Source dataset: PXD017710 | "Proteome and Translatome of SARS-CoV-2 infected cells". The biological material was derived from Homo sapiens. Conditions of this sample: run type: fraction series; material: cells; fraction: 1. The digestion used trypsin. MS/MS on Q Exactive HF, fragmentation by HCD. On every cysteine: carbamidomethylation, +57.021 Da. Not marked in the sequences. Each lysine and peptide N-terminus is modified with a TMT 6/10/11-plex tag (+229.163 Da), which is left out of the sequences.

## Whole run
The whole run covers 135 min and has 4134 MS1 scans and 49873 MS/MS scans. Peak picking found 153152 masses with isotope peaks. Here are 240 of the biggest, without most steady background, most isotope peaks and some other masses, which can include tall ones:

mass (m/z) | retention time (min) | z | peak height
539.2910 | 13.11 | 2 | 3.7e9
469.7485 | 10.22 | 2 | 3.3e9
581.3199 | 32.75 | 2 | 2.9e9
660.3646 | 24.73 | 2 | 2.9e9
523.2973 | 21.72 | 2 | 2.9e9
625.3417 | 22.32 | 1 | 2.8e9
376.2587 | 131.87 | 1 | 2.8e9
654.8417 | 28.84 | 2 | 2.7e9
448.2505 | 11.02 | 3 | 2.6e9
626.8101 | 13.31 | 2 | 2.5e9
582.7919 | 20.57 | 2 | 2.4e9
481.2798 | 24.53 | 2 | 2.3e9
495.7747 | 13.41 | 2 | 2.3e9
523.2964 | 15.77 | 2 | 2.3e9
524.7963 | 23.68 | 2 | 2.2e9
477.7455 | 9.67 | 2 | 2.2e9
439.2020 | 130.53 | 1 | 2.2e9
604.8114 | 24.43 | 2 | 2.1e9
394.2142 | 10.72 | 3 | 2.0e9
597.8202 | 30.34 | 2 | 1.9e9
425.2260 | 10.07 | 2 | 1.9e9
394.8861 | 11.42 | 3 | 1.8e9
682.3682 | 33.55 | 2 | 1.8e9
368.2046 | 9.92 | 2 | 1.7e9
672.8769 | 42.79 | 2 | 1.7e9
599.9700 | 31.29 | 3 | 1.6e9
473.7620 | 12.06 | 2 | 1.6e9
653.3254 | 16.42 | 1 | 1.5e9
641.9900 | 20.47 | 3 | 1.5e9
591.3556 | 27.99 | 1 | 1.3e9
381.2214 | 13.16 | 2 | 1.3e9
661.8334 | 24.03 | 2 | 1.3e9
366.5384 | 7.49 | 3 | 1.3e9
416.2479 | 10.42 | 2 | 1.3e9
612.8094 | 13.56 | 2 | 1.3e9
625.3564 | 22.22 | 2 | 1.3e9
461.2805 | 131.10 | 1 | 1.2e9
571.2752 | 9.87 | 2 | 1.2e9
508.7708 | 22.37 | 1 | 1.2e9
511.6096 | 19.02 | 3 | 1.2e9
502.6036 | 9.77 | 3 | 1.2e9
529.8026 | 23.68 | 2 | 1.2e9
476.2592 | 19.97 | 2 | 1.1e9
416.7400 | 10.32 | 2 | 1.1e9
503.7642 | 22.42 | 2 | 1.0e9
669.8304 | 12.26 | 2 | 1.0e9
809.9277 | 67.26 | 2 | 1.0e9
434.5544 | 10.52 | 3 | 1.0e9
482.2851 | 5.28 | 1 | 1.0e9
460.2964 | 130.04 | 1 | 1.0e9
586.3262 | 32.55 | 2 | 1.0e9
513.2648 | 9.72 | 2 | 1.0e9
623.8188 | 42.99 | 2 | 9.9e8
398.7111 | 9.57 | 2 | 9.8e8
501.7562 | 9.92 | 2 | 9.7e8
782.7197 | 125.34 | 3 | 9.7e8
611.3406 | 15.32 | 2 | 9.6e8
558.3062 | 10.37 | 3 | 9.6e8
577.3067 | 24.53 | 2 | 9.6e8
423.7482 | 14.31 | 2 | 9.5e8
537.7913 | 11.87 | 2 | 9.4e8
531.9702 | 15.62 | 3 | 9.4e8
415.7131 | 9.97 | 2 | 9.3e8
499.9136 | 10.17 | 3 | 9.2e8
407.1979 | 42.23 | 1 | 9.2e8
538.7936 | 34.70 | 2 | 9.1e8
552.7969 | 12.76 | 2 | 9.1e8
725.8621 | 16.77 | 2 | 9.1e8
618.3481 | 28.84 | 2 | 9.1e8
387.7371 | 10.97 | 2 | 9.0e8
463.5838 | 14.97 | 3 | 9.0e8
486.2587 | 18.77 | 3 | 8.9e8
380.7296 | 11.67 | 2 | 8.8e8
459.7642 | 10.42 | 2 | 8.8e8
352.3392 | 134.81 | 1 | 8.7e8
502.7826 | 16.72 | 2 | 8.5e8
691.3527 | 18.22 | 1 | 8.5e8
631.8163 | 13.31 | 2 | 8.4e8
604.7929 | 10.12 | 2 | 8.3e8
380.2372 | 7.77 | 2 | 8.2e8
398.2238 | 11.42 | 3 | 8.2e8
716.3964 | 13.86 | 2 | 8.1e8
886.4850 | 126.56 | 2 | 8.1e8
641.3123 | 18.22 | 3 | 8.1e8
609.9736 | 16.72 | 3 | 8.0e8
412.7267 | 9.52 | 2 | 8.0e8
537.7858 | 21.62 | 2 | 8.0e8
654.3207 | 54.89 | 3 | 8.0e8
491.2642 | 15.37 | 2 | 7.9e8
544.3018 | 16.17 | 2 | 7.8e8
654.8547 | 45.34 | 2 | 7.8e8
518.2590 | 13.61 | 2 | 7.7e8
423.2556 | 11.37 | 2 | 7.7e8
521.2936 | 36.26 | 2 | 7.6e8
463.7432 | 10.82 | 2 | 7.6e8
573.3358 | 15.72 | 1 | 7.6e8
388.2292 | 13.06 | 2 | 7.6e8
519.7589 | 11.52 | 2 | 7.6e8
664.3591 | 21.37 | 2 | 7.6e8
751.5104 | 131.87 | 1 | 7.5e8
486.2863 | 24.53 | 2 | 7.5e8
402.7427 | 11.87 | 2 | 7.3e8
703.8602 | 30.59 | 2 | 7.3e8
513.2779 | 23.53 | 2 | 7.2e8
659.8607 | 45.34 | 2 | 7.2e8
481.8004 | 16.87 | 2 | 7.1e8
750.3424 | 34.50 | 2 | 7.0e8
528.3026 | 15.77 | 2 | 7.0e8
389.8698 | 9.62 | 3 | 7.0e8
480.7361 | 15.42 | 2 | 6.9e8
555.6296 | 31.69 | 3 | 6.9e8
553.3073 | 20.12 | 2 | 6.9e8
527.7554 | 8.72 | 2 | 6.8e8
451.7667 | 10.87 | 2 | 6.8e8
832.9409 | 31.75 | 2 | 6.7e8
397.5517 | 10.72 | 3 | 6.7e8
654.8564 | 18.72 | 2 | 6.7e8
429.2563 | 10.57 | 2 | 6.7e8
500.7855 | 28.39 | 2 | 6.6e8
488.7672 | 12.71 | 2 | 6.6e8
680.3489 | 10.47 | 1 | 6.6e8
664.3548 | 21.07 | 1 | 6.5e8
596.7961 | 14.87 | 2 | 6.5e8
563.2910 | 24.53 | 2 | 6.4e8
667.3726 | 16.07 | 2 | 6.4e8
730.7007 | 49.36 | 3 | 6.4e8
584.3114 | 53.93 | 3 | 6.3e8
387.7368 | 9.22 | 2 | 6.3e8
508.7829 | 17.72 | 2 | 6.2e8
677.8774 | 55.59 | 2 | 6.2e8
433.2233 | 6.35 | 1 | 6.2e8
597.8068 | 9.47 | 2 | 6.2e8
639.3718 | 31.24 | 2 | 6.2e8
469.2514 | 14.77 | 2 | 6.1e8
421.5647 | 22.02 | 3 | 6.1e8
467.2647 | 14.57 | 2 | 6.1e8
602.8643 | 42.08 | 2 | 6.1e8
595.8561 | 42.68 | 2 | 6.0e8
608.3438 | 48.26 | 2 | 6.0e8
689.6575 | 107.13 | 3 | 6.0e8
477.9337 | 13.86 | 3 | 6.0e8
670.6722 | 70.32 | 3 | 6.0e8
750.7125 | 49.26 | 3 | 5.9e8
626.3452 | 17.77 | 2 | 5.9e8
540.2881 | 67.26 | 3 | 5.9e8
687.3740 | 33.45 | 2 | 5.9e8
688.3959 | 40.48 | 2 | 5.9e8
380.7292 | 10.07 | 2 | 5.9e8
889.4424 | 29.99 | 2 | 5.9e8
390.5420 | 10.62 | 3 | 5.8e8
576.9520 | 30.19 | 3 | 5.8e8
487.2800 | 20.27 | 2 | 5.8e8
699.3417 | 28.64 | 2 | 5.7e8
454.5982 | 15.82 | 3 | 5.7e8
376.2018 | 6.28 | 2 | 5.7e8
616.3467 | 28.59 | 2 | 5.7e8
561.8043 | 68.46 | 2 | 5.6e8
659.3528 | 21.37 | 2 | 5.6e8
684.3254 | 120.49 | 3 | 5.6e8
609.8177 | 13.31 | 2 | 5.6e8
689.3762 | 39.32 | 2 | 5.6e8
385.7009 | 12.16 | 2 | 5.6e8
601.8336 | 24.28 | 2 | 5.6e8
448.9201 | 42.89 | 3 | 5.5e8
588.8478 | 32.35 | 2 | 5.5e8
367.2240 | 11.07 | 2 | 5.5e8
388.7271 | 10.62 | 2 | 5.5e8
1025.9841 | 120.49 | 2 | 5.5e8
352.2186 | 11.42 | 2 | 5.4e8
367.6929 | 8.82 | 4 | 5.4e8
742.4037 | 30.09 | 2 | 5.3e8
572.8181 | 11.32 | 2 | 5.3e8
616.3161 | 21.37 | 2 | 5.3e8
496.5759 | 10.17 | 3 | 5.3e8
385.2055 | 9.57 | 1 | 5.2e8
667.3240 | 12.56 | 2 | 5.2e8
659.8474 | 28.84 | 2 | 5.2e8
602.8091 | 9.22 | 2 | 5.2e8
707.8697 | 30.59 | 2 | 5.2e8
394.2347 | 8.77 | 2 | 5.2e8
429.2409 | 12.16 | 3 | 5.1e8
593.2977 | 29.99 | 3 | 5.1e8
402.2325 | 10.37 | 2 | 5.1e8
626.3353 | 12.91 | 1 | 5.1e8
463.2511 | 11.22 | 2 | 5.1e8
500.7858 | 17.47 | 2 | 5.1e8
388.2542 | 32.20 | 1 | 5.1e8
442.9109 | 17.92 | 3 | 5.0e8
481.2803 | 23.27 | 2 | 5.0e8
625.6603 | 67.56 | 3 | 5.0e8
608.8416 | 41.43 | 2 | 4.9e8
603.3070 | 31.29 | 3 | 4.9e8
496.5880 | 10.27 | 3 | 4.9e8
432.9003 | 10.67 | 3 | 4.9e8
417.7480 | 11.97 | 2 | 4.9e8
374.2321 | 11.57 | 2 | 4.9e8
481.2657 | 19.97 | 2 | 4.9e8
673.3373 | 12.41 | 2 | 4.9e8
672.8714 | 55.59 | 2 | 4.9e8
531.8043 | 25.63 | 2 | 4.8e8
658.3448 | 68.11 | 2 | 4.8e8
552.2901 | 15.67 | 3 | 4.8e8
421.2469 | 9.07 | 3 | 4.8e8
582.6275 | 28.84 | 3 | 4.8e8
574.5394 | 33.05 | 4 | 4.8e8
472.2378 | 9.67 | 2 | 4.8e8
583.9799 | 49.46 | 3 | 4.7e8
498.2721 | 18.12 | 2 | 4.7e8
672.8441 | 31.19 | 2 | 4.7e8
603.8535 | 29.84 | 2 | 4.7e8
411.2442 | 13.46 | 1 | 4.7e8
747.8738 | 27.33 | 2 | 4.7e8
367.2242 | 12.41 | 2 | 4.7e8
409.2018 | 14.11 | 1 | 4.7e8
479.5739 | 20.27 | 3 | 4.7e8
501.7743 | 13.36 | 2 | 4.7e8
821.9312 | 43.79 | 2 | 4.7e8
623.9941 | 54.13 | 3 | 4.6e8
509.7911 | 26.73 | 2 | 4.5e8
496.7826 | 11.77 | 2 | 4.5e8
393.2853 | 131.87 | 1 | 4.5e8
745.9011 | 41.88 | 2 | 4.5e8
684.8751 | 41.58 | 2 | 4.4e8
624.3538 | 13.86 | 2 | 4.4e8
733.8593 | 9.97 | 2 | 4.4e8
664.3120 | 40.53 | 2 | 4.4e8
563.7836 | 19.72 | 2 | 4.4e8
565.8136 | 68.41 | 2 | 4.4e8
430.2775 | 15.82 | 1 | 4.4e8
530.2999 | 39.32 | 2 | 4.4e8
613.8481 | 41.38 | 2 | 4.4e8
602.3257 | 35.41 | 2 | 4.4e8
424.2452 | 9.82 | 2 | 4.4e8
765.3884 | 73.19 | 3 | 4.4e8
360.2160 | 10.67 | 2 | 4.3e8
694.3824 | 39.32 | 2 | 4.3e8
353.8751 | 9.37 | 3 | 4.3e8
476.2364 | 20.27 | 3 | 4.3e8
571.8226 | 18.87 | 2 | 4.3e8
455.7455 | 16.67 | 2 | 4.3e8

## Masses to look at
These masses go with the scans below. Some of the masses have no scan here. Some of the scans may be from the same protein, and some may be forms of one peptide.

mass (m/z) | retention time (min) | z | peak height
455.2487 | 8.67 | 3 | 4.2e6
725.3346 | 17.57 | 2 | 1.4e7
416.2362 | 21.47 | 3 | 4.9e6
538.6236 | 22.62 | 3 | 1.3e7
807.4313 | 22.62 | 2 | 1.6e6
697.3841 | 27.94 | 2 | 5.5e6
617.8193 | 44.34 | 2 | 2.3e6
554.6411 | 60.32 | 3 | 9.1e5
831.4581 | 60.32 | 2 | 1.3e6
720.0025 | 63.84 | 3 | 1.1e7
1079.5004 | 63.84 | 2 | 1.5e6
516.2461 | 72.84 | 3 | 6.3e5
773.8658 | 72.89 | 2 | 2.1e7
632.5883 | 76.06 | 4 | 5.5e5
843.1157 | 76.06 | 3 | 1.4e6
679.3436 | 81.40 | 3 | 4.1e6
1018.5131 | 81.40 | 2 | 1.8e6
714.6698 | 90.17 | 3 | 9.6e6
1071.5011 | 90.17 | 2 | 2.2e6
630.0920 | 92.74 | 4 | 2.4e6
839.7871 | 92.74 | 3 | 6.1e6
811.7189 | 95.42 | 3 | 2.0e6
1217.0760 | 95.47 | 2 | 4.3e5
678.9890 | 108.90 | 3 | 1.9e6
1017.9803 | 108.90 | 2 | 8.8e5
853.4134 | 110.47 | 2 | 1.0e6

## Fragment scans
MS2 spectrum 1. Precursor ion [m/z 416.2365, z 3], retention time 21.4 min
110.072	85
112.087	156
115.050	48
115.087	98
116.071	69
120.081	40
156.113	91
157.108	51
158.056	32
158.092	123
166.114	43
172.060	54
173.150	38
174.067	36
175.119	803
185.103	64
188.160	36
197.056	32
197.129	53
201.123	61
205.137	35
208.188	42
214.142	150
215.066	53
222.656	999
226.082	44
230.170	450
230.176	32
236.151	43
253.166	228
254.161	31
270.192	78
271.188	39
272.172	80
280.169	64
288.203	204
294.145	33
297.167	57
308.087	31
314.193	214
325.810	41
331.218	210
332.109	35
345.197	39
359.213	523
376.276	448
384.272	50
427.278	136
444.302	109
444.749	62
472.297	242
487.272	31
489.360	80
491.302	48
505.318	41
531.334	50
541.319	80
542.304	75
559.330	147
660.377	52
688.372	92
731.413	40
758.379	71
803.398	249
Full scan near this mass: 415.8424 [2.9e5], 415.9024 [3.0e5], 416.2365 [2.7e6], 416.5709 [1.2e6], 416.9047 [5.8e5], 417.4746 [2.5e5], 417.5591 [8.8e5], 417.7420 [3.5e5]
Peak labels:
175.12: y1 +R
331.22: y2 +R
166.11: y2++
444.30: y3 +I
222.66: y3++
280.17: y4++ +D
444.75: y7++ +LSE
359.21: b1 +E
472.30: b2 +L
559.33: b3 +S
688.37: b4 +E
803.40: b5 +D
157.11: y1-H2O
158.09: y1-NH3
314.19: y2-NH3
427.28: y3-NH3
214.14: y3-NH3++
542.30: y4-NH3
758.38: y6-NH3
541.32: b3-H2O
531.33: a3
660.38: a4
201.12: int(LS)
270.19: int(IR)
332.11: int(SED)
112.09: imm R-NH3
230.17: tag ion
Leading candidate: ELSEDIRR
P(correct): 99%

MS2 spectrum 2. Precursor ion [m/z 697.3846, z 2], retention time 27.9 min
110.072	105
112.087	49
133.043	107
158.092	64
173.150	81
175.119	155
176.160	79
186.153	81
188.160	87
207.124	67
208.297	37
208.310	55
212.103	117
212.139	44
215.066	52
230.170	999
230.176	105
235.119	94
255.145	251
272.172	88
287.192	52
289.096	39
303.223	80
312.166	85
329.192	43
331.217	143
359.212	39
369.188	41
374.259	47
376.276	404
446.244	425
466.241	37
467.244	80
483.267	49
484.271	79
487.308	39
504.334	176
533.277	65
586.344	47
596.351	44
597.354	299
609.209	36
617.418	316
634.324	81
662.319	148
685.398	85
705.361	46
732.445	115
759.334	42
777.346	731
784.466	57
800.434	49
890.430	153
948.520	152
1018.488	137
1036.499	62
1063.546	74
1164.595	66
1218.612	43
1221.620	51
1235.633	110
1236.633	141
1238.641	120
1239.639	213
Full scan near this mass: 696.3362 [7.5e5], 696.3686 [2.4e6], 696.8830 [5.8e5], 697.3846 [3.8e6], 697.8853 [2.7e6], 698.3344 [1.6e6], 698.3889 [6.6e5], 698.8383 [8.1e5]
Peak labels:
376.28: y1 +K
504.33: y2 +Q
617.42: y3 +L
732.45: y4 +D
948.52: y6 +SE
1063.55: y7 +D
331.22: b1 +T
446.24: b2 +D
533.28: b3 +S
662.32: b4 +E
777.35: b5 +D
890.43: b6 +L
1018.49: b7 +Q
487.31: y2-NH3
759.33: b5-H2O
303.22: a1
634.32: a4
230.17: tag ion
Leading candidate: TDSEDLQK
P(correct): 99%

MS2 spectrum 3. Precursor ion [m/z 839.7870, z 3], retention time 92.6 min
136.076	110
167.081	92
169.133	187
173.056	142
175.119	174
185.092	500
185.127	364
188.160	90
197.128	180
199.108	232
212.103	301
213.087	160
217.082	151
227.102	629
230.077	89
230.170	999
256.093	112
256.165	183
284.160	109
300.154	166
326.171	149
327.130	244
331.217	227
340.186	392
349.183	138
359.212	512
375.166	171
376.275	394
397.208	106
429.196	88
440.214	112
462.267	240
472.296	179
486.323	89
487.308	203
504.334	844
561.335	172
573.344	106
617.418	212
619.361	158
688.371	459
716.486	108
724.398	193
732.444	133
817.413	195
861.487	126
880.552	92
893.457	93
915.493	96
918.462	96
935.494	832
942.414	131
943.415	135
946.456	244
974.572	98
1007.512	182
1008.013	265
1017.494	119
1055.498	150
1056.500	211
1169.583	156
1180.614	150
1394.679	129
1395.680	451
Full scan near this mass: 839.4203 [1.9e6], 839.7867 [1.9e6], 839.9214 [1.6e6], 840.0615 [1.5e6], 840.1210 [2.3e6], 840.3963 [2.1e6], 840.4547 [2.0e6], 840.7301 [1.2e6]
Peak labels:
376.28: y1 +K
504.33: y2 +Q
619.36: y3 +D
732.44: y4 +I
861.49: y5 +E
974.57: y6 +L
915.49: y13++
359.21: b1 +E
472.30: b2 +L
573.34: b3 +T
688.37: b4 +D
817.41: b5 +E
946.46: b6 +E
1017.49: b7 +A
893.46: b13++
1007.51: b15++ +ID
486.32: y2-H2O
487.31: y2-NH3
331.22: a1
918.46: a6
230.17: tag ion
1008.01: b15++ M+1
Leading candidate: ELTDEEAERLQLEIDQK
P(correct): 99%

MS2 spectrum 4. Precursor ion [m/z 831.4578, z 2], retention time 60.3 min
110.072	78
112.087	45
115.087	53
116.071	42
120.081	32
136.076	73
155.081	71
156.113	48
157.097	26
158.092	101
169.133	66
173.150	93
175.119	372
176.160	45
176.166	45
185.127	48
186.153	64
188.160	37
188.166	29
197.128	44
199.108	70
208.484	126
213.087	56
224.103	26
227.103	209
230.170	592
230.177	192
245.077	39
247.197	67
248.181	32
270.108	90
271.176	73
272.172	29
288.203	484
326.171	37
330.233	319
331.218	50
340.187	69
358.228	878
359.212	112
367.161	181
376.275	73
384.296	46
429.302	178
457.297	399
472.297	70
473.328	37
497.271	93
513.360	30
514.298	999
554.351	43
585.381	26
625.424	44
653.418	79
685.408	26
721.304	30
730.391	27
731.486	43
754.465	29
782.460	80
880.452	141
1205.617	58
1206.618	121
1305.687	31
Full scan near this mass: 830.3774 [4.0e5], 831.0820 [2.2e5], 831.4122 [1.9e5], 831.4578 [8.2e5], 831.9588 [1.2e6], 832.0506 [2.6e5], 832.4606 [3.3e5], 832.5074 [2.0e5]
Peak labels:
175.12: y1 +R
288.20: y2 +L
514.30: y4 +PE
880.45: y8
1205.62: y11 +PVE
358.23: b1 +Q
457.30: b2 +V
554.35: b3 +P
653.42: b4 +V
782.46: b5 +E
158.09: y1-NH3
271.18: y2-NH3
497.27: y4-NH3
330.23: a1
429.30: a2
625.42: a4
754.47: a5
155.08: int(PG)
169.13: int(VP-CO)
197.13: int(VP)
199.11: int(EP-CO)
213.09: int(PD)
227.10: int(EP)
270.11: int(GPD)
326.17: int(PVE)
340.19: int(PEL)
367.16: int(PGPD)
112.09: imm R-NH3
230.17: tag ion
Leading candidate: QVPVEPGPDPELR
P(correct): 99%

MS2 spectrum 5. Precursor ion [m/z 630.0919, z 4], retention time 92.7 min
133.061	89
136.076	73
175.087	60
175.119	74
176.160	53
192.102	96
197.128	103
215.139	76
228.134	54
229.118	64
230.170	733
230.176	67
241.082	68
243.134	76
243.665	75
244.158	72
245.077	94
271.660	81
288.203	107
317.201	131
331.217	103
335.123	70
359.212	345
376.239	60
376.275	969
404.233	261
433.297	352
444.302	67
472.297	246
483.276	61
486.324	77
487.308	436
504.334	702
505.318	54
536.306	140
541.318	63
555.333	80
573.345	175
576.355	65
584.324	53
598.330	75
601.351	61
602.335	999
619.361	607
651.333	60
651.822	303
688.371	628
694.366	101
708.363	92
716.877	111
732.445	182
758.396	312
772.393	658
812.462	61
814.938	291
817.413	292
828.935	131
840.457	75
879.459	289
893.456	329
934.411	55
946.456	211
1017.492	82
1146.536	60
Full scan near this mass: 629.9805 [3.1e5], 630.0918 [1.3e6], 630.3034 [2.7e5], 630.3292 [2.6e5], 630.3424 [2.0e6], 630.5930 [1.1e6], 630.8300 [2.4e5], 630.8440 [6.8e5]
Same neutral mass as scan 3, at another charge and at about the same time. The peaks in common include scan 3's b5, b6, b7, b13++, y1, y2, y3 and y4.
Peak labels:
376.28: y1 +K
504.33: y2 +Q
619.36: y3 +D
732.45: y4 +I
359.21: b1 +E
472.30: b2 +L
573.35: b3 +T
688.37: b4 +D
817.41: b5 +E
946.46: b6 +E
1017.49: b7 +A
1146.54: b8 +E
651.82: b9++ +R
708.36: b10++ +L
772.39: b11++ +Q
828.94: b12++ +L
893.46: b13++ +E
486.32: y2-H2O
487.31: y2-NH3
244.16: y2-NH3++
601.35: y3-H2O
602.34: y3-NH3
555.33: b3-H2O
331.22: a1
444.30: a2
197.13: int(LT-H2O)
215.14: int(LT)
229.12: int(ID)
243.13: int(LE)
245.08: int(DE)
230.17: tag ion
Leading candidate: ELTDEEAERLQLEIDQK
P(correct): 99%

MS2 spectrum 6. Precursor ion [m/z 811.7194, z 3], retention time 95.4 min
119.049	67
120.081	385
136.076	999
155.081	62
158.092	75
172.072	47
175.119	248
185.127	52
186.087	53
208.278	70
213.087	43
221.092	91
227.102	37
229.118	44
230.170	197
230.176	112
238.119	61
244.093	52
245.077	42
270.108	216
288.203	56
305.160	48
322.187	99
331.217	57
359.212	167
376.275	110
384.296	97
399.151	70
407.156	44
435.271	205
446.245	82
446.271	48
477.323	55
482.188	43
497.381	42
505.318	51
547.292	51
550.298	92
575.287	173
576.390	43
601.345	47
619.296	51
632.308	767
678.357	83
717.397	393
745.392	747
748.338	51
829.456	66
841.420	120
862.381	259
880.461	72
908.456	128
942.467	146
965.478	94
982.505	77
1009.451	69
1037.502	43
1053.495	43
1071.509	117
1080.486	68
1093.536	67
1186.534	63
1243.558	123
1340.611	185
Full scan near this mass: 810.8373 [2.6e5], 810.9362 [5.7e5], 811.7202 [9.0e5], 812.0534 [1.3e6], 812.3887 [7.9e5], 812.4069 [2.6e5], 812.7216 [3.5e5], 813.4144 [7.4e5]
Peak labels:
175.12: y1 +R
322.19: y2 +F
435.27: y3 +I
550.30: y4 +D
678.36: y5 +Q
841.42: y6 +Y
942.47: y7 +T
1071.51: y8 +E
1186.53: y9 +D
1243.56: y10 +G
1340.61: y11 +P
359.21: b1 +E
446.25: b2 +S
575.29: b3 +E
632.31: b4 +G
745.39: b5 +L
908.46: b6 +Y
965.48: b7 +G
1093.54: b8 +Q
158.09: y1-NH3
305.16: y2-NH3
1053.50: y8-H2O
331.22: a1
547.29: a3
717.40: a5
880.46: a6
155.08: int(PG)
186.09: int(GQ)
221.09: int(YG)
229.12: int(DI)
244.09: int(QD)
245.08: int(DE)
270.11: int(PGD)
399.15: int(PGDE)
407.16: int(YQD)
120.08: imm F
136.08: imm Y
230.17: tag ion
Leading candidate: ESEGLYGQPGDETYQDIFR
P(correct): 99%

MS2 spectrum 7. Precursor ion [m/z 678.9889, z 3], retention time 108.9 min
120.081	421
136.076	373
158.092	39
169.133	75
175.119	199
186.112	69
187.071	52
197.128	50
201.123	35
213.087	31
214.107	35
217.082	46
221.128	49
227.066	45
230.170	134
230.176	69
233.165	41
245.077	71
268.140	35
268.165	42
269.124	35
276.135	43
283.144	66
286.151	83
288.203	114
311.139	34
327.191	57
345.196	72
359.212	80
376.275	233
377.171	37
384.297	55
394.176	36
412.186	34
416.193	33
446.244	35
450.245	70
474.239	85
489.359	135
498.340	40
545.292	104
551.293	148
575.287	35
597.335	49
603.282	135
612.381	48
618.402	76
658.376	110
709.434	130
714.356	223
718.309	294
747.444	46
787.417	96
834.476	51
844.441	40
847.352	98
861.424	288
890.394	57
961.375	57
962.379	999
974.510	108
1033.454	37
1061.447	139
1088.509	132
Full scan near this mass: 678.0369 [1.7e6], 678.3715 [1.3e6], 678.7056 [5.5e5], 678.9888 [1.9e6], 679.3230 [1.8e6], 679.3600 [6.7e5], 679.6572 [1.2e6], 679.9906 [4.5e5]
Peak labels:
175.12: y1 +R
450.25: y3 +FQ
551.29: y4 +T
714.36: y5 +Y
861.42: y6 +F
974.51: y7 +L
345.20: b1 +D
474.24: b2 +E
603.28: b3 +E
718.31: b4 +D
847.35: b5 +E
962.38: b6 +D
1061.45: b7 +V
158.09: y1-NH3
286.15: y2-NH3
446.24: a2
575.29: a3
1033.45: a7
217.08: int(ED-CO)
227.07: int(ED-H2O)
245.08: int(ED)
276.14: int(FQ)
283.14: int(FY-CO)
311.14: int(FY)
394.18: int(FYT-H2O)
412.19: int(FYT)
120.08: imm F
136.08: imm Y
230.17: tag ion
Leading candidate: DEEDEDVLFYTFQR
P(correct): 99%
Likely interfering peptide: EWLEGEDLSEELK/3 at m/z 679.03, with y1 376.28, y2 489.36, b2 545.29, y3 618.40, b3 658.38, y4 747.44, b4 787.42, y5 834.48, b5 844.44, b7 1088.51

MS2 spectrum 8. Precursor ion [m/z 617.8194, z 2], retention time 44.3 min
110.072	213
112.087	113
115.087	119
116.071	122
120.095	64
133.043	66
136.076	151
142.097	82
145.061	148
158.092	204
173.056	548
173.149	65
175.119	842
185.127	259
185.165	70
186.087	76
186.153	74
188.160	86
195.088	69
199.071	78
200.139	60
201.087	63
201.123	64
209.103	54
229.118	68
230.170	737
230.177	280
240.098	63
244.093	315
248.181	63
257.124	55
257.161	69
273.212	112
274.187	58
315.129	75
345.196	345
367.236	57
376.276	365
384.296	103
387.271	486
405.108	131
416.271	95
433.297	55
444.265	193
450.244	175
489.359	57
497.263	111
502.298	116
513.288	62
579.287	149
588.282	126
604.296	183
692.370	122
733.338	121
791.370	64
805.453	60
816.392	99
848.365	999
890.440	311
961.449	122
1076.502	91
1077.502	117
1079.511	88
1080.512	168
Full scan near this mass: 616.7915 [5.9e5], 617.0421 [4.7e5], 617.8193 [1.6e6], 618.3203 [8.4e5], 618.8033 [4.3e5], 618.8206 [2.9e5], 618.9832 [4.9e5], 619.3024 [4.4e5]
Peak labels:
175.12: y1 +R
274.19: y2 +V
387.27: y3 +L
502.30: y4 +D
791.37: y6 +CE
890.44: y7 +V
345.20: b1 +D
444.27: b2 +V
604.30: b3 +C
733.34: b4 +E
848.37: b5 +D
961.45: b6 +L
158.09: y1-NH3
257.16: y2-NH3
416.27: a2
405.11: int(CED)
112.09: imm R-NH3
133.04: imm C(cam)
230.17: tag ion
Leading candidate: DVCEDLVR
P(correct): 99%

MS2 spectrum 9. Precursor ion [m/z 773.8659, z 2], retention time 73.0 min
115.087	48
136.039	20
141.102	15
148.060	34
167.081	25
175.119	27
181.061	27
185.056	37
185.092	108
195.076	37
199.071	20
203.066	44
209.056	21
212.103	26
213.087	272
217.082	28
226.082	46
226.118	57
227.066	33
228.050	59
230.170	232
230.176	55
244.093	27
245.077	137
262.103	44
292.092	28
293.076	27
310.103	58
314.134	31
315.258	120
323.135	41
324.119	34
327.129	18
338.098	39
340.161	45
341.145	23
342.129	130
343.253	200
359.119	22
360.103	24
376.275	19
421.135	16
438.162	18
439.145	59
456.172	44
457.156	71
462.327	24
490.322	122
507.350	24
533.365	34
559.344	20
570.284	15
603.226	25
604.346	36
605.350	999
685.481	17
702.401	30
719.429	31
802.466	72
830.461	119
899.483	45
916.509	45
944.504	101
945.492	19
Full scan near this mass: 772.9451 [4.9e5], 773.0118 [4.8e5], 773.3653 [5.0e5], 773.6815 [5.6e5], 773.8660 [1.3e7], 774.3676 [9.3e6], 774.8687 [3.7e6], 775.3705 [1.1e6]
Peak labels:
148.06: y1 +E
262.10: y2 +N
603.23: y5 +PDE
343.25: b1 +I
490.32: b2 +F
605.35: b3 +D
702.40: b4 +P
830.46: b5 +Q
944.50: b6 +N
244.09: y2-H2O
245.08: y2-NH3
315.26: a1
462.33: a2
802.47: a5
916.51: a6
185.09: int(DP-CO)
212.10: int(NP)
213.09: int(DP)
226.12: int(PQ)
324.12: int(PDE-H2O)
327.13: int(NPD)
340.16: int(PQN)
341.15: int(DPQ)
342.13: int(PDE)
359.12: int(DEN)
456.17: int(NPDE)
230.17: tag ion
Leading candidate: IFDPQNPDENE
P(correct): 98%

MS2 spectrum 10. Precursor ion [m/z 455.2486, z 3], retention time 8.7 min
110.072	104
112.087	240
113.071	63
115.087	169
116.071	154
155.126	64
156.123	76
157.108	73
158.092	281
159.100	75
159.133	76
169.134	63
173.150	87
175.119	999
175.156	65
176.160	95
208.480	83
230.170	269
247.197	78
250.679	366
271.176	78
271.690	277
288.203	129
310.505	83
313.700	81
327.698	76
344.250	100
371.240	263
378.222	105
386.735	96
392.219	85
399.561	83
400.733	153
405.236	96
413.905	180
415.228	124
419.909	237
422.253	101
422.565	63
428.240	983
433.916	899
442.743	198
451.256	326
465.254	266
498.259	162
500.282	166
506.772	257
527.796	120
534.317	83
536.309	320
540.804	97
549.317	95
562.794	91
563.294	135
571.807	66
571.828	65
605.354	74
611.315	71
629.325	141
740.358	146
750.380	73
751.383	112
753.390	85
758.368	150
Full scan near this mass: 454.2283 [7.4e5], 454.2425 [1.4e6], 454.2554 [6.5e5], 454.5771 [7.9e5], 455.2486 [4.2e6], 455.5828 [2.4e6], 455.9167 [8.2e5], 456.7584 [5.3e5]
Peak labels:
175.12: y1 +R
288.20: y2 +I
271.69: b2++ +RR
400.73: b4++ +EE
465.25: b5++ +E
157.11: y1-H2O
158.09: y1-NH3
271.18: y2-NH3
371.24: y3-CH4SO
500.28: y4-CH4SO
629.33: y5-CH4SO
758.37: y6-CH4SO
327.70: b3-NH3++
392.22: b4-NH3++
433.92: p-CH4SO+++
112.09: imm R-NH3
230.17: tag ion
Leading candidate: RREEEM(ox)IR
P(correct): 99%

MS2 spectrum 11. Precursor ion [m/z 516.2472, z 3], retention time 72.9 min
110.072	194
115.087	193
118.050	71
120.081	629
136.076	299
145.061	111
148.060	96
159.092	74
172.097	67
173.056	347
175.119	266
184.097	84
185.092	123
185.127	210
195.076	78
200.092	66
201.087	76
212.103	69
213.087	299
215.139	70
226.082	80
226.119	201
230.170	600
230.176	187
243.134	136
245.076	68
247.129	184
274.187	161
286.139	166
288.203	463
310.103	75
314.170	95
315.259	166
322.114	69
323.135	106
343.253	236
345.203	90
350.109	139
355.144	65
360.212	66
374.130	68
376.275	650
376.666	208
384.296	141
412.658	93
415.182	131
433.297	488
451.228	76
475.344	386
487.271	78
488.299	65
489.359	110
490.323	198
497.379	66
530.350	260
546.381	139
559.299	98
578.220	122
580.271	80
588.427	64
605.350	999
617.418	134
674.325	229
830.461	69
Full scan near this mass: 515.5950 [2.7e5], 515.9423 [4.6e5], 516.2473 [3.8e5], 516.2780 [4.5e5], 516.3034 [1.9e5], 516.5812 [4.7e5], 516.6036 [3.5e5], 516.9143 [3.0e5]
The same neutral mass as scan 9, at another charge and at about the same time. Recurring here: scan 9's b1, b2, b3, b5 and y1.
Peak labels:
148.06: y1 +E
343.25: b1 +I
490.32: b2 +F
605.35: b3 +D
830.46: b5 +PQ
245.08: y2-NH3
315.26: a1
120.08: imm F
230.17: tag ion
Leading candidate: IFDPQNPDENE
P(correct): 95%

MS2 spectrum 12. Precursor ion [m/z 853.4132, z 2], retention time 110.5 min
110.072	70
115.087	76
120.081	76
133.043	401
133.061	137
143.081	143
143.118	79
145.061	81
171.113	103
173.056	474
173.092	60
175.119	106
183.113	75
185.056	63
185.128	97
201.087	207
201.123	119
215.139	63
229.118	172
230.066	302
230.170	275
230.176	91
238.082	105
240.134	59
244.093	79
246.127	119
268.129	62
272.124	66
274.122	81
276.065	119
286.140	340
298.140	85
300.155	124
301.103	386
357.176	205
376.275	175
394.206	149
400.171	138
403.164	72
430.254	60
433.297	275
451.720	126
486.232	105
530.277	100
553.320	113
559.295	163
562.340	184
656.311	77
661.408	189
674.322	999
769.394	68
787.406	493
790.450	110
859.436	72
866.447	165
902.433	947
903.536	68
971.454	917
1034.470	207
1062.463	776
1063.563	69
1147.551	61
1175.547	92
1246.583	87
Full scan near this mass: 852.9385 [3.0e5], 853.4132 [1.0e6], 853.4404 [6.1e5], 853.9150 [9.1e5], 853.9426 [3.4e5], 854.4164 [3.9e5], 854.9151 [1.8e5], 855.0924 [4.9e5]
Peak labels:
430.25: b2 +EA
559.30: b3 +E
674.32: b4 +D
787.41: b5 +L
902.43: b6 +D
1062.46: b7 +C
1175.55: b8 +L
1246.58: b9 +A
143.08: y2-H2O
656.31: b4-H2O
769.39: b5-H2O
1034.47: a7
1147.55: a8
272.12: int(AAE)
300.16: int(AEV)
133.04: imm C(cam)
230.17: tag ion
Leading candidate: EAEDLDCLAAEVAA
P(correct): 99%

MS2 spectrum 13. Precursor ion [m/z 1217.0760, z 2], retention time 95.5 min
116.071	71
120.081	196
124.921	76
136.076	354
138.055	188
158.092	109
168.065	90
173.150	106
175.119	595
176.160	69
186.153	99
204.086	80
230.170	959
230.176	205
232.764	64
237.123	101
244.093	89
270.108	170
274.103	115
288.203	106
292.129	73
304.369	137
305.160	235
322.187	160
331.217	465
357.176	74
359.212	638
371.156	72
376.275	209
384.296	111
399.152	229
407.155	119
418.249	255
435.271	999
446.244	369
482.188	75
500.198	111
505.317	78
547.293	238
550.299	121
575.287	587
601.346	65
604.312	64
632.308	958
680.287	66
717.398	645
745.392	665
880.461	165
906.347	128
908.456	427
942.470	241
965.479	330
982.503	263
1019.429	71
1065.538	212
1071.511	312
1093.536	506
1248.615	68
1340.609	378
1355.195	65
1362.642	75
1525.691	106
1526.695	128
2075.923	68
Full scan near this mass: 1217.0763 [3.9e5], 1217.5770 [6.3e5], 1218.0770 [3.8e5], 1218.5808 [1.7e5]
Same neutral mass as scan 6, in a different charge state and at about the same time. The peaks in common include that scan's b8, y1, y2, y3, y4, y7, y8 and y11.
Peak labels:
175.12: y1 +R
322.19: y2 +F
435.27: y3 +I
550.30: y4 +D
942.47: y7 +TYQ
1071.51: y8 +E
1340.61: y11 +PGD
1525.69: y13 +GQ
359.21: b1 +E
446.24: b2 +S
575.29: b3 +E
632.31: b4 +G
745.39: b5 +L
908.46: b6 +Y
965.48: b7 +G
1093.54: b8 +Q
1362.64: b11 +PGD
158.09: y1-NH3
305.16: y2-NH3
331.22: a1
418.25: a2
547.29: a3
604.31: a4
717.40: a5
880.46: a6
1065.54: a8
244.09: int(QD)
270.11: int(PGD)
274.10: int(SEG)
292.13: int(YQ)
357.18: int(QDI)
399.15: int(PGDE)
407.16: int(YQD)
500.20: int(PGDET)
120.08: imm F
136.08: imm Y
230.17: tag ion
1526.70: y13 M+1
Leading candidate: ESEGLYGQPGDETYQDIFR
P(correct): 99%

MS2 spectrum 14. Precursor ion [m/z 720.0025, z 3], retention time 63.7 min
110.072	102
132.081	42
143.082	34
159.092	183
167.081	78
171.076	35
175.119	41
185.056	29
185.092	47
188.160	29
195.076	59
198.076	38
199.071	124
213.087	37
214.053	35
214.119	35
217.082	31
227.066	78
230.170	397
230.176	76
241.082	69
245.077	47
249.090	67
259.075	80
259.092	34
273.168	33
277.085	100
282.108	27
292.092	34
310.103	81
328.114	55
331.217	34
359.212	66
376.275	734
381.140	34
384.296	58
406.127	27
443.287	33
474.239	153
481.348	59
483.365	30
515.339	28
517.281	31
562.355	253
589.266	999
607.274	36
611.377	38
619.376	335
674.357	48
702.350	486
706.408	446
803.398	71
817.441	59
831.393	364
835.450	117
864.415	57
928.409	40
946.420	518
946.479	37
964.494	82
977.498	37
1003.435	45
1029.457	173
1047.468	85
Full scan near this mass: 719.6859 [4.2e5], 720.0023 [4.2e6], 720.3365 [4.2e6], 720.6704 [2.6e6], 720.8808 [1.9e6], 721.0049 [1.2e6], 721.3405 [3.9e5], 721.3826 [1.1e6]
Peak labels:
376.28: y1 +K
562.36: y2 +W
619.38: y3 +G
706.41: y4 +S
835.45: y5 +E
964.49: y6 +E
359.21: b1 +E
474.24: b2 +D
589.27: b3 +D
702.35: b4 +I
831.39: b5 +E
946.42: b6 +D
1047.47: b7 +T
273.17: y2-NH3++
817.44: y5-H2O
946.48: y6-H2O
928.41: b6-H2O
1029.46: b7-H2O
331.22: a1
674.36: a4
803.40: a5
199.07: int(DT-H2O)
217.08: int(DT)
227.07: int(ED-H2O)
241.08: int(EE-H2O)
245.08: int(ED)
249.09: int(TM(ox))
259.08: int(M(ox)E-H2O)
259.09: int(EE)
277.09: int(M(ox)E)
406.13: int(M(ox)EE)
159.09: imm W
230.17: tag ion
Leading candidate: EDDIEDTM(ox)EESGWK
P(correct): 99%

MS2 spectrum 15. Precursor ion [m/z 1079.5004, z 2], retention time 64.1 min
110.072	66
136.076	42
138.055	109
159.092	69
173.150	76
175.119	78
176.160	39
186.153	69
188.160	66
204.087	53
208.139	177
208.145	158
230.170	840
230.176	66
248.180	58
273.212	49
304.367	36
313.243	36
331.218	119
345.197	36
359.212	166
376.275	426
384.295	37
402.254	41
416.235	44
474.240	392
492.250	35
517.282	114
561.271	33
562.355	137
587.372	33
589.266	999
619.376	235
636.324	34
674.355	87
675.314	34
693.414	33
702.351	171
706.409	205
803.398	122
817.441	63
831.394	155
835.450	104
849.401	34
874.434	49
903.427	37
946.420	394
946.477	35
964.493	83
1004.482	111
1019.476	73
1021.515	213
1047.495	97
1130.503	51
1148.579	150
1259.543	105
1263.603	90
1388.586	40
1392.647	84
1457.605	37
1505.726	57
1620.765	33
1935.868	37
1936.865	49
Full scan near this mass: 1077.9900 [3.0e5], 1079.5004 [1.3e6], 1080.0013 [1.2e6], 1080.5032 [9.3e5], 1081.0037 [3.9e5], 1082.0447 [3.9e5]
Same neutral mass as scan 14, in a different charge state and at about the same time. Recurring here: scan 14's b5, b6, y1, y2, y3, y4, y5 and y6.
Peak labels:
376.28: y1 +K
562.36: y2 +W
619.38: y3 +G
706.41: y4 +S
835.45: y5 +E
964.49: y6 +E
359.21: b1 +E
474.24: b2 +D
589.27: b3 +D
702.35: b4 +I
831.39: b5 +E
946.42: b6 +D
817.44: y5-H2O
946.48: y6-H2O
1148.58: y8-CH4SO
1263.60: y9-CH4SO
1392.65: y10-CH4SO
1505.73: y11-CH4SO
1620.77: y12-CH4SO
1130.50: b8-CH4SO
1259.54: b9-CH4SO
1388.59: b10-CH4SO
331.22: a1
561.27: a3
674.36: a4
803.40: a5
1047.50: p-CH4SO++
159.09: imm W
230.17: tag ion
Leading candidate: EDDIEDTM(ox)EESGWK
P(correct): 99%

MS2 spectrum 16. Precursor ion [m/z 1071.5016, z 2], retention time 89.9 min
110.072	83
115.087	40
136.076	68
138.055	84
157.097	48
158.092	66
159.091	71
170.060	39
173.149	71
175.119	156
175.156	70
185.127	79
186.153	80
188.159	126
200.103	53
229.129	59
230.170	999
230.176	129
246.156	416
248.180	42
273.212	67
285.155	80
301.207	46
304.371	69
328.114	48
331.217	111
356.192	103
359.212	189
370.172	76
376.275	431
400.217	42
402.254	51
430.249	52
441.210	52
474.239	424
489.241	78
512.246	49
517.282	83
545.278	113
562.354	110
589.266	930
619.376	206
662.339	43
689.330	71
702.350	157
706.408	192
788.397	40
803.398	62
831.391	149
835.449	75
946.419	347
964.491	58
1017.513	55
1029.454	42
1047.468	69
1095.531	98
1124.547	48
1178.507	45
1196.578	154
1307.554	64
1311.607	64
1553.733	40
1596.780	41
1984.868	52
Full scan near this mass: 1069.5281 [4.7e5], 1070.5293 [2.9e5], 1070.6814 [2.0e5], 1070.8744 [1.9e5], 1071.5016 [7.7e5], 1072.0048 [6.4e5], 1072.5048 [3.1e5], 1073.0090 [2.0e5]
Against scan 14, the neutral mass is about 16.00 Da lighter. Shared peaks include scan 14's b6, b7, y1, y2, y3, y4, y5 and y6.
Peak labels:
376.28: y1 +K
562.35: y2 +W
619.38: y3 +G
706.41: y4 +S
835.45: y5 +E
964.49: y6 +E
1095.53: y7 +M
1196.58: y8 +T
1311.61: y9 +D
1553.73: y11 +IE
359.21: b1 +E
474.24: b2 +D
589.27: b3 +D
702.35: b4 +I
831.39: b5 +E
946.42: b6 +D
1047.47: b7 +T
1178.51: b8 +M
1307.55: b9 +E
1029.45: b7-H2O
331.22: a1
803.40: a5
159.09: imm W
230.17: tag ion
Leading candidate: EDDIEDTMEESGWK
P(correct): 99%

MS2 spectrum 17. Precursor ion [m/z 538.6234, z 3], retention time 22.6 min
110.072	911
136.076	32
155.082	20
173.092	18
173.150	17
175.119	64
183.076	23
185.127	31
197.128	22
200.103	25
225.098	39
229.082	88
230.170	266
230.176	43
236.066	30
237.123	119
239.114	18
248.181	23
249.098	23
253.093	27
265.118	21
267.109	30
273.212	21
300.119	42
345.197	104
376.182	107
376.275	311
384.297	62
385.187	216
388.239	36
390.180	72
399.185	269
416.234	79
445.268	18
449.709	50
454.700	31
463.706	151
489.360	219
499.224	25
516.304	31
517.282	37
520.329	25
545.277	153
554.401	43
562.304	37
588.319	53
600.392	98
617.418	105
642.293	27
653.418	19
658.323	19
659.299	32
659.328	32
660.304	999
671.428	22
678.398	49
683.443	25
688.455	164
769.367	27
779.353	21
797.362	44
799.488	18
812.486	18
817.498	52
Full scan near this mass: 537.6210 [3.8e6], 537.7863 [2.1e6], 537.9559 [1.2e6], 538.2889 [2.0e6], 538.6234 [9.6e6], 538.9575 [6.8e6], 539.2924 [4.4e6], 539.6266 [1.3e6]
Peak labels:
376.28: y1 +K
489.36: y2 +L
617.42: y3 +Q
688.46: y4 +A
817.50: y5 +E
345.20: b1 +D
416.23: b2 +A
545.28: b3 +E
660.30: b4 +N(deam)
797.36: b5 +H
399.19: b5++
463.71: b6++ +E
499.22: b7++ +A
600.39: y3-NH3
671.43: y4-NH3
799.49: y5-H2O
642.29: b4-H2O
779.35: b5-H2O
390.18: b5-H2O++
454.70: b6-H2O++
388.24: a2
517.28: a3
769.37: a5
200.10: int(AQ)
225.10: int(N(deam)H-CO)
239.11: int(HE-CO)
249.10: int(HE-H2O)
253.09: int(N(deam)H)
267.11: int(HE)
110.07: imm H
230.17: tag ion
Leading candidate: DAEN(deam)HEAQLK
P(correct): 99%

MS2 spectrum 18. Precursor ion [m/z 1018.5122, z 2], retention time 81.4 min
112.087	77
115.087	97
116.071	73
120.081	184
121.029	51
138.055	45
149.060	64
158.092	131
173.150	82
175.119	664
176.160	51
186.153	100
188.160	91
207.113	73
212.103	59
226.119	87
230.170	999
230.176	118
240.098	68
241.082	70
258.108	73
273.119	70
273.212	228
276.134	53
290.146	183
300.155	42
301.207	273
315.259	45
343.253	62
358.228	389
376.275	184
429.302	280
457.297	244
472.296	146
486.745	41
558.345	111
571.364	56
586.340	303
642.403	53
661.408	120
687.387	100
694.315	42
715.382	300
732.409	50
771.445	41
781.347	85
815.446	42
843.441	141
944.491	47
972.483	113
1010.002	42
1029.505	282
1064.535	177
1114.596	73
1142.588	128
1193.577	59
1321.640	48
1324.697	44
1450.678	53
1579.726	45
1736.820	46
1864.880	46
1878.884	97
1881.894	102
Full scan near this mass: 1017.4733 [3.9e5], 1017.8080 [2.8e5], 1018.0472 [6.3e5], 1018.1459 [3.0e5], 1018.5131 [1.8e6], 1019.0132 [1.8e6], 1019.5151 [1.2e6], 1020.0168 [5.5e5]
Peak labels:
175.12: y1 +R
290.15: y2 +D
694.32: y5 +FQE
781.35: y6 +S
1064.54: y9 +GLL
1193.58: y10 +E
1321.64: y11 +Q
1450.68: y12 +E
1579.73: y13 +E
301.21: b1 +A
358.23: b2 +G
457.30: b3 +V
586.34: b4 +E
715.38: b5 +E
843.44: b6 +Q
972.48: b7 +E
1029.51: b8 +G
1142.59: b9 +L
158.09: y1-NH3
273.12: y2-NH3
1324.70: b11-H2O
273.21: a1
429.30: a3
558.35: a4
687.39: a5
815.45: a6
944.49: a7
1114.60: a9
1010.00: p-NH3++
240.10: int(EQ-H2O)
258.11: int(EQ)
276.13: int(FQ)
300.16: int(EGL)
112.09: imm R-NH3
120.08: imm F
230.17: tag ion
Leading candidate: AGVEEQEGLLSFQEDR
P(correct): 99%

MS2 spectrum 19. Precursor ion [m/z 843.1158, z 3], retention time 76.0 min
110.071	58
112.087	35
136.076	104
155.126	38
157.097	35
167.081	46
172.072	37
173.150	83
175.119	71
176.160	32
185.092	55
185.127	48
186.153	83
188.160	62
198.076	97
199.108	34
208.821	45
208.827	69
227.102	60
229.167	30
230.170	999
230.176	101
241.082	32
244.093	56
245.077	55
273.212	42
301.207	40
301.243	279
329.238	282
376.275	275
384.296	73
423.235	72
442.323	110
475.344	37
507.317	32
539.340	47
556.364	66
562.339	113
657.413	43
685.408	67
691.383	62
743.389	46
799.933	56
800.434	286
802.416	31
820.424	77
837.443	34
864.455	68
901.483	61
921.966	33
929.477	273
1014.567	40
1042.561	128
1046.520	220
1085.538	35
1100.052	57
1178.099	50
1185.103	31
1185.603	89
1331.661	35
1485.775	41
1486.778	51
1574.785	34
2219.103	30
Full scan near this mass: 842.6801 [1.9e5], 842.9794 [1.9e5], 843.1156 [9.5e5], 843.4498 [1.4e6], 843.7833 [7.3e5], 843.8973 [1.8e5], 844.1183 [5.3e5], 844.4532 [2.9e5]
Peak labels:
376.28: y1 +K
562.34: y3 +GE
691.38: y4 +E
820.42: y5 +E
1046.52: y7 +PE
1485.78: y11
743.39: y11++
799.93: y12++ +L
864.46: y13++ +E
921.97: y14++ +D
1100.05: y17++ +LNE
329.24: b1 +V
442.32: b2 +L
556.36: b3 +N
685.41: b4 +E
800.43: b5 +D
929.48: b6 +E
1042.56: b7 +L
802.42: y5-H2O
1185.60: y8-NH3
539.34: b3-NH3
301.24: a1
657.41: a4
901.48: a6
1014.57: a7
837.44: p-NH3+++
157.10: int(PS-CO)
167.08: int(PS-H2O)
185.09: int(PS)
199.11: int(PE-CO)
227.10: int(PE)
244.09: int(NE)
245.08: int(ED)
112.09: imm R-NH3
230.17: tag ion
1486.78: y11 M+1
Leading candidate: VLNEDELPSVRPEEEGEK
P(correct): 99%

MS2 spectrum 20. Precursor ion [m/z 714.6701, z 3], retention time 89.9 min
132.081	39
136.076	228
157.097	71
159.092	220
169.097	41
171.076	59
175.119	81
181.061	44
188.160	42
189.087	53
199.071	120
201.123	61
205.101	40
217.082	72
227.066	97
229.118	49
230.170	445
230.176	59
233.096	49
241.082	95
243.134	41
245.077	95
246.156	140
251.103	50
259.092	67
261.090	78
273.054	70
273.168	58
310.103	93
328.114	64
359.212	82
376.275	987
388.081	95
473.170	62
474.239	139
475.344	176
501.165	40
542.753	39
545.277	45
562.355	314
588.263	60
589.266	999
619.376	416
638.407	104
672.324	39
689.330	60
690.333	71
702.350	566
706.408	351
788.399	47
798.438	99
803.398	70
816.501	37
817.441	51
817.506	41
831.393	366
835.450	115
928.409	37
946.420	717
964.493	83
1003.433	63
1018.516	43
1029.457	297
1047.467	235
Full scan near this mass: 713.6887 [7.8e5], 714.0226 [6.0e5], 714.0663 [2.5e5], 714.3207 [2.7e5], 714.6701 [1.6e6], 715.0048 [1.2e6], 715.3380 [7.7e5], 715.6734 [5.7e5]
The same neutral mass as scan 16, at another charge and at about the same time. Shared peaks include that scan's b6, b7, y1, y2, y3, y4, y5 and y6.
Peak labels:
376.28: y1 +K
562.36: y2 +W
619.38: y3 +G
706.41: y4 +S
835.45: y5 +E
964.49: y6 +E
359.21: b1 +E
474.24: b2 +D
589.27: b3 +D
702.35: b4 +I
831.39: b5 +E
946.42: b6 +D
1047.47: b7 +T
273.17: y2-NH3++
817.44: y5-H2O
928.41: b6-H2O
1029.46: b7-H2O
803.40: a5
189.09: int(DT-CO)
199.07: int(DT-H2O)
201.12: int(DI-CO)
205.10: int(TM-CO)
217.08: int(DT)
227.07: int(ED-H2O)
229.12: int(DI)
233.10: int(TM)
241.08: int(EE-H2O)
243.13: int(IE)
245.08: int(ED)
259.09: int(EE)
261.09: int(ME)
159.09: imm W
230.17: tag ion
Leading candidate: EDDIEDTMEESGWK
P(correct): 99%

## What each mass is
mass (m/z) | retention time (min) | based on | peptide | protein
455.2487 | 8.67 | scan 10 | RREEEM(ox)IR | PSPC1
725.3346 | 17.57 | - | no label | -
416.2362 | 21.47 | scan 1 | ELSEDIRR | EVPL
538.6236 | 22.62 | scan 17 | DAEN(deam)HEAQLK | NUDC
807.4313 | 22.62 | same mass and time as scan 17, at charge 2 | DAEN(deam)HEAQLK | NUDC
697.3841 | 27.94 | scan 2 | TDSEDLQK | PREPL
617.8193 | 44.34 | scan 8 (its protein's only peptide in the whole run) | DVCEDLVR | POLR3B (rests on one peptide)
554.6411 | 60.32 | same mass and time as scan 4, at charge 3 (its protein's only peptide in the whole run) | QVPVEPGPDPELR | SLC19A1 (rests on one peptide)
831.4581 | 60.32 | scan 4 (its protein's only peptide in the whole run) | QVPVEPGPDPELR | SLC19A1 (rests on one peptide)
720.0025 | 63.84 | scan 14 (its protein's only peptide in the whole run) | EDDIEDTM(ox)EESGWK | TM9SF4 (rests on one peptide)
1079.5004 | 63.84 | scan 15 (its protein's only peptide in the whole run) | EDDIEDTM(ox)EESGWK | TM9SF4 (rests on one peptide)
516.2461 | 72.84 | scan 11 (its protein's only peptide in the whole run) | IFDPQNPDENE | CRKL (rests on one peptide)
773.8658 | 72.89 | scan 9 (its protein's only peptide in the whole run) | IFDPQNPDENE | CRKL (rests on one peptide)
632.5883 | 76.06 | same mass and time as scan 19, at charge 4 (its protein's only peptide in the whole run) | VLNEDELPSVRPEEEGEK | CHD8 (rests on one peptide)
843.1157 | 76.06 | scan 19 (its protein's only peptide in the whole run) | VLNEDELPSVRPEEEGEK | CHD8 (rests on one peptide)
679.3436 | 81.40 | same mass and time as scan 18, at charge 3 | AGVEEQEGLLSFQEDR | EVPL
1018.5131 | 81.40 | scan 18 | AGVEEQEGLLSFQEDR | EVPL
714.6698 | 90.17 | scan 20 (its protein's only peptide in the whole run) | EDDIEDTMEESGWK | TM9SF4 (rests on one peptide)
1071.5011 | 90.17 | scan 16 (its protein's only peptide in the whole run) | EDDIEDTMEESGWK | TM9SF4 (rests on one peptide)
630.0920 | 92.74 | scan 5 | ELTDEEAERLQLEIDQK | NUDC
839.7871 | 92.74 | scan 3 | ELTDEEAERLQLEIDQK | NUDC
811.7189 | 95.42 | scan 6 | ESEGLYGQPGDETYQDIFR | ACAP2
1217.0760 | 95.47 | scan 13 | ESEGLYGQPGDETYQDIFR | ACAP2
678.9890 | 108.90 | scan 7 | DEEDEDVLFYTFQR | PREPL
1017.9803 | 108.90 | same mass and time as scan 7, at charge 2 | DEEDEDVLFYTFQR | PREPL
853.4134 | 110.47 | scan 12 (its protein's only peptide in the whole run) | EAEDLDCLAAEVAA | DYNC2I2 (rests on one peptide)

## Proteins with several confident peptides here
- Scans 1 and 18: 2 peptides of Envoplakin (EVPL, Q92817). These scans cover residues 889-896 and 1414-1429 of its 2033 residues.
- Scans 2 and 7: 2 peptides of Prolyl endopeptidase-like (PREPL, Q4J6C6). These scans cover residues 210-223 and 464-471 of its 727 residues.
- Scans 3, 5 and 17: 2 peptides of Nuclear migration protein nudC (NUDC, Q9Y266). These scans cover residues 106-122 and 124-133 of its 331 residues.